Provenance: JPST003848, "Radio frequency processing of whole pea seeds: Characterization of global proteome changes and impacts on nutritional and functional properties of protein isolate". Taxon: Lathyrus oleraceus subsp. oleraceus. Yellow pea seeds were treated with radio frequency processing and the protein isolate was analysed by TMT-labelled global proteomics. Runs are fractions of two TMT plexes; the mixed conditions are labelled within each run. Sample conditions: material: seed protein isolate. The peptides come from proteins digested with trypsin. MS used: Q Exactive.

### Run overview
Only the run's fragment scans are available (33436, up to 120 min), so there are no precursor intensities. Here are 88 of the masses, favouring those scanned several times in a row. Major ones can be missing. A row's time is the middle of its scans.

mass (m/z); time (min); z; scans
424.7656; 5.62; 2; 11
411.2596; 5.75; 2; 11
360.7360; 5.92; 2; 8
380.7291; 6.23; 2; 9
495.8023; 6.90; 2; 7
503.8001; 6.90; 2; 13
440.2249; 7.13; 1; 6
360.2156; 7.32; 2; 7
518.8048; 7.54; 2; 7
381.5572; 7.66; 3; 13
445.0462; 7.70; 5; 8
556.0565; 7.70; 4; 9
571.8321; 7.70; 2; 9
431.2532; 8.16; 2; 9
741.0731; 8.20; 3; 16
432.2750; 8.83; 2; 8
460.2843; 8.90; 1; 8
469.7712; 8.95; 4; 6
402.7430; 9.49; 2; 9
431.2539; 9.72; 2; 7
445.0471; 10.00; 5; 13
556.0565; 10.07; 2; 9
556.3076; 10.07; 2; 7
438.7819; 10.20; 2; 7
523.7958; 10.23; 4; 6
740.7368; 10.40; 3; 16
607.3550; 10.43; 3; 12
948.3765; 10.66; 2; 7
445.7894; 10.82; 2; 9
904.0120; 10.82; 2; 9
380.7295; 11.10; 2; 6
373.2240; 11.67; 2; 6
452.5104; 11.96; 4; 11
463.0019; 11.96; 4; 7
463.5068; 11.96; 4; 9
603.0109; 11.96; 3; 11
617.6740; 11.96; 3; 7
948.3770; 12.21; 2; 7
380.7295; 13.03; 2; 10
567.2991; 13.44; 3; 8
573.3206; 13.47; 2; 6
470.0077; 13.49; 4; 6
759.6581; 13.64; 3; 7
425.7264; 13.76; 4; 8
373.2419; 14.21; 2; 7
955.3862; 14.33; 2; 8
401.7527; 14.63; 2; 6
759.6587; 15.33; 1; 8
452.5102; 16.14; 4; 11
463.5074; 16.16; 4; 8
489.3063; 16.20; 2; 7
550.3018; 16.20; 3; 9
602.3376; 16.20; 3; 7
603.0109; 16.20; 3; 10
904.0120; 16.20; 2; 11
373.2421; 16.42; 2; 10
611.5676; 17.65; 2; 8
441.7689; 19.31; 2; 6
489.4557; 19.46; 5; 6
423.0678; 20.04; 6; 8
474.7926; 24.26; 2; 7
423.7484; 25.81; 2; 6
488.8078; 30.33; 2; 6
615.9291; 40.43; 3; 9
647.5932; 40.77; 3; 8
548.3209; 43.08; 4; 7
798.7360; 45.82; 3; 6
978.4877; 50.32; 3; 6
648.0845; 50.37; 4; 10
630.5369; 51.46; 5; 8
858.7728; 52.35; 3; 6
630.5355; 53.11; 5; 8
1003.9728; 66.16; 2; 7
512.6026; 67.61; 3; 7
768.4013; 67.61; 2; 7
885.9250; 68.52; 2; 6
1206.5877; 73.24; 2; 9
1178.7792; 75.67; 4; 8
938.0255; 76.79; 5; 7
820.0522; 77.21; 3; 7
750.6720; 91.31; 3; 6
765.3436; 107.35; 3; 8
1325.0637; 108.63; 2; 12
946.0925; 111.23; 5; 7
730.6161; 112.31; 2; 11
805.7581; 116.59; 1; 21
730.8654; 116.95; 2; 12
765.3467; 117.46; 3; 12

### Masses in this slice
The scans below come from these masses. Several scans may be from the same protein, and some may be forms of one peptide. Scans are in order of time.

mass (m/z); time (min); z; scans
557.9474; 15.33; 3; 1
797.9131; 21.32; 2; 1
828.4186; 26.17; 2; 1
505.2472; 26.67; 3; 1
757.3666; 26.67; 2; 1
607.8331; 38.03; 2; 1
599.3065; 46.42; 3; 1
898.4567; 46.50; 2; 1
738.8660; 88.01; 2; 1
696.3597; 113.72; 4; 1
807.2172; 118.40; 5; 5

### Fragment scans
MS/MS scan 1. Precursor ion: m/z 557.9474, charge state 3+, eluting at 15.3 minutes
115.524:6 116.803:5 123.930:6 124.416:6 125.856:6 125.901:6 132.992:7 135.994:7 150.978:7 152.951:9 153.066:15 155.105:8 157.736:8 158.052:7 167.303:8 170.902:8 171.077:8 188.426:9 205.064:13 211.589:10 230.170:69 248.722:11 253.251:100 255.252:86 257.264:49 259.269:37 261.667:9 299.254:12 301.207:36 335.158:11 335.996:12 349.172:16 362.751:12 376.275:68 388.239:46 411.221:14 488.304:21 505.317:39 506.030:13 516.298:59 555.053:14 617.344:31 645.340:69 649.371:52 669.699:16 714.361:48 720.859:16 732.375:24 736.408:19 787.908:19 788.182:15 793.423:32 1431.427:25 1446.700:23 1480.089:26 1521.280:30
Rank 1: [TMT6plex]-ASQESM[Oxidation]GSGSEK[TMT6plex]
Confidence in the match: near certain, 99%
Protein: Heat shock 70 kDa protein 8 (KIW84_065475, A0A9D5A9T4)
Peak annotations: 230.170: whole tag, 301.207: b1, 376.275: y1, 388.239: b2, 488.304: a3, 505.317: y2, 516.298: b3, 617.344: a4, 645.340: b4, 649.371: y4, 714.361: b5-18, 732.375: b5, 736.408: y5, 793.423: y6

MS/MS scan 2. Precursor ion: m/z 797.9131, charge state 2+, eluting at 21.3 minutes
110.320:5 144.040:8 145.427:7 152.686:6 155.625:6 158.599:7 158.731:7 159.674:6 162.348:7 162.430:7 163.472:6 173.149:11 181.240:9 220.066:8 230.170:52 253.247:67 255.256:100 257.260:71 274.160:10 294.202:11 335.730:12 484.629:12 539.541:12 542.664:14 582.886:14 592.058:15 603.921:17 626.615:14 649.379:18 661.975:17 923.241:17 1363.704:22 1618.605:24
Rank 1: not identified

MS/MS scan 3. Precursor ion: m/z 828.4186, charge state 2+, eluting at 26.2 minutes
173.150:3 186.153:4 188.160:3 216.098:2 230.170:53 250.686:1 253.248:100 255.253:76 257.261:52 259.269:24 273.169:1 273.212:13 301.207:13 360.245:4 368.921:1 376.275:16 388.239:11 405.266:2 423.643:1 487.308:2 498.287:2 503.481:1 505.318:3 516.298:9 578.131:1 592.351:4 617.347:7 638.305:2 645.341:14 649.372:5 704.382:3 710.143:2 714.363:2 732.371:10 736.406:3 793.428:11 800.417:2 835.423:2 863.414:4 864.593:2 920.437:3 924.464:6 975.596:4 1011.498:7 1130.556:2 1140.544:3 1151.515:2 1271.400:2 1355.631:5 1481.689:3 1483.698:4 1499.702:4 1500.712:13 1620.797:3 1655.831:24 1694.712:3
Relative to scan 1, this peptide measures about 16.00 Da lighter. Shared peaks include that scan's b3, b4, b5, y1, y2, y4, y5 and y6.
Rank 1: [TMT6plex]-ASQESMGSGSEK[TMT6plex]
Confidence in the match: near certain, 99%
Protein: Heat shock 70 kDa protein 8 (KIW84_065475, A0A9D5A9T4)
Peak annotations: 230.170: whole tag, 273.212: a1, 301.207: b1, 360.245: a2, 376.275: y1, 388.239: b2, 487.308: y2-18, 498.287: b3-18, 505.318: y2, 516.298: b3, 592.351: y3, 617.347: a4, 645.341: b4, 649.372: y4, 704.382: a5, 714.363: b5-18, 732.371: b5, 736.406: y5, 793.428: y6, 835.423: a6, 863.414: b6, 920.437: b7, 924.464: y7, 1011.498: y8, 1140.544: y9, 1151.515: b10, 1355.631: y11, 1655.831: parent

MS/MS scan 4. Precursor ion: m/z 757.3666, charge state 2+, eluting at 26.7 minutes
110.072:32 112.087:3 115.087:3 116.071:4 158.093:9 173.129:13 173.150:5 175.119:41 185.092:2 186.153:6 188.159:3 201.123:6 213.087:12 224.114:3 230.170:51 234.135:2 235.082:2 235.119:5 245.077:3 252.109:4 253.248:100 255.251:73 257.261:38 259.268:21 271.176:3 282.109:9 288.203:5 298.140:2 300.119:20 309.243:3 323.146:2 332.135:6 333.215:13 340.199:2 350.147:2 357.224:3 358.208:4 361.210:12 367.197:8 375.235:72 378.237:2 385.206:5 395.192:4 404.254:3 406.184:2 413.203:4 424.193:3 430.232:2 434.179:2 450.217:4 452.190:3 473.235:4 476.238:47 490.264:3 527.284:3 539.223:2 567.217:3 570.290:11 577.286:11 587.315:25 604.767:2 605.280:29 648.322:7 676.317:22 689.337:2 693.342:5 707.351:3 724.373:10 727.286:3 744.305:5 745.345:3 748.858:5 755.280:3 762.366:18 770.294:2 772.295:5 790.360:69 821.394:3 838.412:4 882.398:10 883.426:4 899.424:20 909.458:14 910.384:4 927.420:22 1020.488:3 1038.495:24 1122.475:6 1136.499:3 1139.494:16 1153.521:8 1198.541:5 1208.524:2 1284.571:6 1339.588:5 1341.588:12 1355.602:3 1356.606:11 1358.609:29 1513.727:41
Rank 1: [TMT6plex]-MDEANHPDSIR
Confidence in the match: near certain, 99%
Protein: Probable aquaporin TIP-type (KIW84_061473, A0A9D4W353)
Peak annotations: 110.072: imm(H), 112.087: imm(R-17), 158.093: y1-17, 173.129: int SI-28, 175.119: y1, 185.092: int PD-28, 201.123: int SI, 213.087: int PD, 224.114: int NH-28, 230.170: whole tag, 235.119: int HP, 245.077: int DE, 252.109: int NH, 271.176: y2-17, 282.109: int PDS-18, 288.203: y2, 300.119: int PDS, 323.146: int ANH, 333.215: a1, 350.147: int HPD, 357.224: y3-18, 358.208: y3-17, 361.210: b1, 375.235: y3, 413.203: int PDSI, 452.190: int EANH, 473.235: y4-17, 476.238: b2, 490.264: y4, 570.290: y5-17, 577.286: a3, 587.315: y5, 604.767: b9-18^2+, 605.280: b3, 648.322: a4, 676.317: b4, 707.351: y6-17, 724.373: y6, 748.858: parent-17^2+, 762.366: a5, 790.360: b5, 821.394: y7-17, 838.412: y7, 899.424: a6, 909.458: y8, 910.384: b6-17, 927.420: b6, 1020.488: y9-18, 1038.495: y9, 1122.475: b8-17, 1136.499: y10-17, 1139.494: b8, 1153.521: y10, 1208.524: b9-18, 1513.727: parent

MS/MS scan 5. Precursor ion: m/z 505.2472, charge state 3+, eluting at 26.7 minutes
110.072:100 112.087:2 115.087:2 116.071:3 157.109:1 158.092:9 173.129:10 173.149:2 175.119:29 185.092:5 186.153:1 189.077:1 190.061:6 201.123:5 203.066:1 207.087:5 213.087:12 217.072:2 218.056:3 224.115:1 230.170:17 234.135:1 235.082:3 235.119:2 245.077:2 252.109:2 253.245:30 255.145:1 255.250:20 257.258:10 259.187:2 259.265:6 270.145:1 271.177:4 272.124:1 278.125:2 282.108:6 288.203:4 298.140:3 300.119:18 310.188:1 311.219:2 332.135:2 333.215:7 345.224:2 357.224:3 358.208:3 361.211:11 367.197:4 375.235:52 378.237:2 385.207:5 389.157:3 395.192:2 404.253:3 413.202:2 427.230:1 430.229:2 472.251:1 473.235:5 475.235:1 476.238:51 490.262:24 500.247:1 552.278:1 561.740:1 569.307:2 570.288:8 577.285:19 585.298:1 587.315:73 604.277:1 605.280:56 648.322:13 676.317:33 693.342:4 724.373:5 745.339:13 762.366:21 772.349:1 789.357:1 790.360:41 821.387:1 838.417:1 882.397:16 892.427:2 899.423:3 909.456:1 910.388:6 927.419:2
Same neutral mass as scan 4, at another charge and at about the same time. Recurring here: scan 4's y1, y2, y3, y4, y5, y6, y7 and y8.
Rank 1: [TMT6plex]-MDEANHPDSIR
Confidence in the match: near certain, 99%
Protein: Probable aquaporin TIP-type (KIW84_061473, A0A9D4W353)
Peak annotations: 110.072: imm(H), 112.087: imm(R-17), 157.109: y1-18, 158.092: y1-17, 173.129: int SI-28, 175.119: y1, 185.092: int PD-28, 201.123: int SI, 203.066: int DS, 213.087: int PD, 224.115: int NH-28, 230.170: whole tag, 235.119: int HP, 245.077: int DE, 252.109: int NH, 271.177: y2-17, 282.108: int PDS-18, 288.203: y2, 300.119: int PDS, 333.215: a1, 357.224: y3-18, 358.208: y3-17, 361.211: b1, 375.235: y3, 413.202: int PDSI, 472.251: y4-18, 473.235: y4-17, 476.238: b2, 490.262: y4, 561.740: b8-17^2+, 569.307: y5-18, 570.288: y5-17, 577.285: a3, 587.315: y5, 605.280: b3, 648.322: a4, 676.317: b4, 724.373: y6, 762.366: a5, 772.349: b5-18, 790.360: b5, 821.387: y7-17, 838.417: y7, 892.427: y8-17, 899.423: a6, 909.456: y8, 910.388: b6-17, 927.419: b6

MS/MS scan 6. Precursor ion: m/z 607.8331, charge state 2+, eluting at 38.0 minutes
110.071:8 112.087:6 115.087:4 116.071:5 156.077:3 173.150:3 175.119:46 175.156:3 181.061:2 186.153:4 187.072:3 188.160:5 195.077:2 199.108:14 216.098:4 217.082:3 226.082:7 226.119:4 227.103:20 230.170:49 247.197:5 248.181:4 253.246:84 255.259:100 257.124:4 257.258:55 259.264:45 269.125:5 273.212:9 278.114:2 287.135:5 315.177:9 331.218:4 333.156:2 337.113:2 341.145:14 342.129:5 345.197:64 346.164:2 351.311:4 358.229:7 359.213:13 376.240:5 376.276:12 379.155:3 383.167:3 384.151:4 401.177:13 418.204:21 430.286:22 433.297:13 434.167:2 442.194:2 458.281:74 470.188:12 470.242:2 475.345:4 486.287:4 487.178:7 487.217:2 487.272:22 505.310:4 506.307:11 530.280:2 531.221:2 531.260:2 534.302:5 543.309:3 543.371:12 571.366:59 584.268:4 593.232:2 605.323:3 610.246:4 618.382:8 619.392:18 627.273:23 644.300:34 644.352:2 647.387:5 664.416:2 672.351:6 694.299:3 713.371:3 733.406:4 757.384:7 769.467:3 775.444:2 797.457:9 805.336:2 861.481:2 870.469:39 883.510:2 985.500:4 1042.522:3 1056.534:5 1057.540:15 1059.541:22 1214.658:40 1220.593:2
Rank 1: [TMT6plex]-DLIPENER
Confidence in the match: very likely, 90%
Protein: Proline iminopeptidase (KIW84_015630, A0A9D5H0P7)
Peak annotations: 112.087: imm(R-17), 175.119: y1, 230.170: whole tag, 287.135: y2-17, 341.145: int PEN, 345.197: b1, 401.177: y3-17, 418.204: y3, 430.286: a2, 458.281: b2, 470.188: int PENE, 543.371: a3, 571.366: b3, 627.273: y5-17, 644.300: y5, 757.384: y6, 769.467: a5, 797.457: b5, 870.469: y7, 1214.658: parent

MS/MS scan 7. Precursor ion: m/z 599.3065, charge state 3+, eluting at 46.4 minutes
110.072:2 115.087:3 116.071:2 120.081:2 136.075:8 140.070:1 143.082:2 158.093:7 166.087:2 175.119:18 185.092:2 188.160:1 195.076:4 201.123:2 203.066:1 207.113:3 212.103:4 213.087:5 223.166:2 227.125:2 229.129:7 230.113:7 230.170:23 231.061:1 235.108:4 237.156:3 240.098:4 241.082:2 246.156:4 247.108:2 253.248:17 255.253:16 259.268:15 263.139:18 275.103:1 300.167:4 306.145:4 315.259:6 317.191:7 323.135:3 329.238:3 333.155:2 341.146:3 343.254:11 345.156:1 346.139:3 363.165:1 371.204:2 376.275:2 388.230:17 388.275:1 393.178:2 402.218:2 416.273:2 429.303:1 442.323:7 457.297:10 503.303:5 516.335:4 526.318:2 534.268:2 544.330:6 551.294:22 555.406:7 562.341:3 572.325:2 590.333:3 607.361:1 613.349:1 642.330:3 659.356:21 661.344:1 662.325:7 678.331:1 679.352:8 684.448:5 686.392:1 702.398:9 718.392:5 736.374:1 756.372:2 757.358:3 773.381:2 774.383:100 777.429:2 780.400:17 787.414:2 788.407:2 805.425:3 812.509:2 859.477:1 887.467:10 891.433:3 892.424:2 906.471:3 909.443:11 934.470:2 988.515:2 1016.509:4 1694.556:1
Rank 1: [TMT6plex]-LNSDDIETQYAAAR
Confidence in the match: near certain, 99%
Protein: Proline iminopeptidase (KIW84_015630, A0A9D5H0P7)
Peak annotations: 115.087: int AA-28, 136.075: imm(Y), 143.082: int AA, 158.093: y1-17, 175.119: y1, 203.066: int SD, 207.113: int YA-28, 212.103: int TQ-18, 229.129: y2-17, 230.113: int TQ, 230.170: whole tag, 231.061: int DD, 235.108: int YA, 246.156: y2, 300.167: y3-17, 306.145: int YAA, 315.259: a1, 317.191: y3, 343.254: b1, 363.165: int QYA, 371.204: y4-17, 388.230: y4, 393.178: int TQY, 429.303: a2, 457.297: b2, 516.335: a3, 526.318: b3-18, 534.268: y5-17, 544.330: b3, 551.294: y5, 642.330: b4-17, 659.356: b4, 662.325: y6-17, 679.352: y6, 756.372: b5-18, 757.358: b5-17, 774.383: b5, 780.400: y7, 859.477: a6, 887.467: b6, 891.433: y8-18, 892.424: y8-17, 909.443: y8, 988.515: a7, 1016.509: b7

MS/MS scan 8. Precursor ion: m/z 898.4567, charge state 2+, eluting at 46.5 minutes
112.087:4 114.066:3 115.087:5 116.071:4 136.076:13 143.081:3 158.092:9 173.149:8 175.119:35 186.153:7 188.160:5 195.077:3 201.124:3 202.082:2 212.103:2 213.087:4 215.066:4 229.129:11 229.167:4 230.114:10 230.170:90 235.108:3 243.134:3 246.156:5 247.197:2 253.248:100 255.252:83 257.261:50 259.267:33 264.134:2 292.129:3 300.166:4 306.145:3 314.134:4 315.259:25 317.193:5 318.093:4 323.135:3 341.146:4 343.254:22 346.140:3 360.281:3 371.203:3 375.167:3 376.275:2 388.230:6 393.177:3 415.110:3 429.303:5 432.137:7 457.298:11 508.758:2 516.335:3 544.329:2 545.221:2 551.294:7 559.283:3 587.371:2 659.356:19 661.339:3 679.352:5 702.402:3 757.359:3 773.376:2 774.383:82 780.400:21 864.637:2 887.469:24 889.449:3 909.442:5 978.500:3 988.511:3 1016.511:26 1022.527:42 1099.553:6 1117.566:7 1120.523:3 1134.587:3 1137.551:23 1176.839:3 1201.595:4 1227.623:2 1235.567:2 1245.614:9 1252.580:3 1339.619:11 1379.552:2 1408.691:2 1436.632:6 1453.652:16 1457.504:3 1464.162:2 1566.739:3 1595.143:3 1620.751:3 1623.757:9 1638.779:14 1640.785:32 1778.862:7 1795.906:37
Same neutral mass as scan 7, in a different charge state and at about the same time. Recurring here: scan 7's y1, y2, y3, y4, y5, y6, y7 and y8.
Rank 1: [TMT6plex]-LNSDDIETQYAAAR
Confidence in the match: near certain, 99%
Protein: Proline iminopeptidase (KIW84_015630, A0A9D5H0P7)
Peak annotations: 112.087: imm(R-17), 115.087: int AA-28, 136.076: imm(Y), 143.081: int AA, 158.092: y1-17, 175.119: y1, 202.082: int NS, 212.103: int TQ-18, 229.129: y2-17, 230.114: int TQ, 230.170: whole tag, 235.108: int YA, 243.134: int IE, 246.156: y2, 264.134: int QY-28, 292.129: int QY, 300.166: y3-17, 306.145: int YAA, 315.259: a1, 317.193: y3, 318.093: int SDD, 343.254: b1, 371.203: y4-17, 375.167: int TQY-18, 388.230: y4, 393.177: int TQY, 429.303: a2, 432.137: int NSDD, 457.298: b2, 516.335: a3, 544.329: b3, 551.294: y5, 659.356: b4, 679.352: y6, 757.359: b5-17, 774.383: b5, 780.400: y7, 887.469: b6, 889.449: parent-18^2+, 909.442: y8, 988.511: a7, 1016.511: b7, 1022.527: y9, 1099.553: b8-18, 1117.566: b8, 1120.523: y10-17, 1137.551: y10, 1245.614: b9, 1252.580: y11, 1339.619: y12, 1408.691: b10, 1436.632: y13-17, 1453.652: y13, 1795.906: parent

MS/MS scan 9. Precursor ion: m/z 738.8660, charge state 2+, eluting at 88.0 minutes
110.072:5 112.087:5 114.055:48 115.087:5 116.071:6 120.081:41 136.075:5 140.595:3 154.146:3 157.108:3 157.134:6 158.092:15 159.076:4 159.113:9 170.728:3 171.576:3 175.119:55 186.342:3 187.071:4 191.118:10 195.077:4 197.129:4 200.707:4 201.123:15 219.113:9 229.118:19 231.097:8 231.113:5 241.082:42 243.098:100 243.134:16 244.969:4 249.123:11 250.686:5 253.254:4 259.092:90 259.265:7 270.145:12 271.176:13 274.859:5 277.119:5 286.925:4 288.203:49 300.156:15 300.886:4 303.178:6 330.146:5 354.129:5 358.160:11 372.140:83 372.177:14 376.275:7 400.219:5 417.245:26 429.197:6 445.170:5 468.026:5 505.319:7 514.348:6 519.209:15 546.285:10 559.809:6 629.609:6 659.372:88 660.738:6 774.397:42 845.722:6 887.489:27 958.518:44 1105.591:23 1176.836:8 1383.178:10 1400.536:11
Rank 1: [Acetyl]-AEEFALDLEELR
Confidence in the match: near certain, 99%
Protein: Calcyclin-binding protein (KIW84_073338, A0A9D4ZX73)
Peak annotations: 112.087: imm(R-17), 114.055: b1, 120.081: imm(F), 157.108: y1-18, 158.092: y1-17, 175.119: y1, 191.118: int FA-28, 201.123: int LD-28, 219.113: int FA, 229.118: int LD, 231.097: int EE-28, 241.082: int EE-18, 243.098: b2, 243.134: int LE, 249.123: int EF-28, 259.092: int EE, 271.176: y2-17, 277.119: int EF, 288.203: y2, 300.156: int ALD, 354.129: b3-18, 358.160: int DLE, 372.140: b3, 372.177: int LEE, 400.219: y3-17, 417.245: y3, 519.209: b4, 546.285: y4, 659.372: y5, 774.397: y6, 887.489: y7, 958.518: y8, 1105.591: y9

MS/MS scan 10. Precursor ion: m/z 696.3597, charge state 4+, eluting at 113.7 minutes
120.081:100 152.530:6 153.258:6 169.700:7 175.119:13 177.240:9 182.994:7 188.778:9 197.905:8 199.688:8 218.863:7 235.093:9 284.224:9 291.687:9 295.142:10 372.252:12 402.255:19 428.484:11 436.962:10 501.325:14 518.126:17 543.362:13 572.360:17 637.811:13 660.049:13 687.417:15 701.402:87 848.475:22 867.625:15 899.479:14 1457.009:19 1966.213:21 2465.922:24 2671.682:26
Rank 1: [+229.1629]-ATVAEFFSTC[+45.9877]IFVFAGEGSALALR
Confidence in the match: very likely, 90%
Protein: Probable aquaporin TIP-type (KIW84_061473, A0A9D4W353)
Peak annotations: 120.081: imm(F), 175.119: y1, 295.142: int FF, 402.255: b2, 501.325: b3, 543.362: y5, 572.360: b4, 687.417: y7, 701.402: b5, 848.475: b6

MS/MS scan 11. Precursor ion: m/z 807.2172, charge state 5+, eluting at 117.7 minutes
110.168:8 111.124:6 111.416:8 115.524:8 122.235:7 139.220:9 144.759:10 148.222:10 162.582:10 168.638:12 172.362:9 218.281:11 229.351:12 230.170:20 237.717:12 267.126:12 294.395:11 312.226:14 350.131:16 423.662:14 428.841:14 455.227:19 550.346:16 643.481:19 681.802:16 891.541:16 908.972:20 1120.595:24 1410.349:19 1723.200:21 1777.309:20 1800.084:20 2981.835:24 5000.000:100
Rank 1: [TMT6plex]-HYGGYVTIDESHGK[TMT6plex]NLYYYFVQSEGDSSK[TMT6plex] as its M+1 isotope
Confidence in the match: toss-up, 55%
Protein: Dihydropyrimidinase (KIW84_022329, A0A9D4YAY1), if the peptide is right
Peak annotations: 230.170: whole tag, 550.346: y3, 1120.595: b8

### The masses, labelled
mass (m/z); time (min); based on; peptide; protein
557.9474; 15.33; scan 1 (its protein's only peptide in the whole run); [TMT6plex]-ASQESM[Oxidation]GSGSEK[TMT6plex]; Heat shock 70 kDa protein 8 (A0A9D5A9T4) (rests on one peptide)
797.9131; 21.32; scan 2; not assigned; -
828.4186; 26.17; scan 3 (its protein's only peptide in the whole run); [TMT6plex]-ASQESMGSGSEK[TMT6plex]; Heat shock 70 kDa protein 8 (A0A9D5A9T4) (rests on one peptide)
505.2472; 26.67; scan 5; [TMT6plex]-MDEANHPDSIR; Probable aquaporin TIP-type (A0A9D4W353)
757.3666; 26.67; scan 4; [TMT6plex]-MDEANHPDSIR; Probable aquaporin TIP-type (A0A9D4W353)
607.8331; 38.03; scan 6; [TMT6plex]-DLIPENER; Proline iminopeptidase (A0A9D5H0P7)
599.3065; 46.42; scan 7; [TMT6plex]-LNSDDIETQYAAAR; Proline iminopeptidase (A0A9D5H0P7)
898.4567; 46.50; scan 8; [TMT6plex]-LNSDDIETQYAAAR; Proline iminopeptidase (A0A9D5H0P7)
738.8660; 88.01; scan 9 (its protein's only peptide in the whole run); [Acetyl]-AEEFALDLEELR; Calcyclin-binding protein (A0A9D4ZX73) (rests on one peptide)
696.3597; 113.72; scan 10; [+229.1629]-ATVAEFFSTC[+45.9877]IFVFAGEGSALALR; Probable aquaporin TIP-type (A0A9D4W353)
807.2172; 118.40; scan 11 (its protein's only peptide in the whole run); [TMT6plex]-HYGGYVTIDESHGK[TMT6plex]NLYYYFVQSEGDSSK[TMT6plex] as its M+1 isotope (uncertain); Dihydropyrimidinase (A0A9D4YAY1), if the peptide is right (rests on one peptide)

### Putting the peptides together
- Scans 4, 5 and 10: 2 peptides of Probable aquaporin TIP-type (KIW84_061473, A0A9D4W353). These scans cover residues 11-45 of its 259 residues.
- Scans 6, 7 and 8: 2 peptides of Proline iminopeptidase (KIW84_015630, A0A9D5H0P7). These scans cover residues 238-245 and 256-269 of its 395 residues.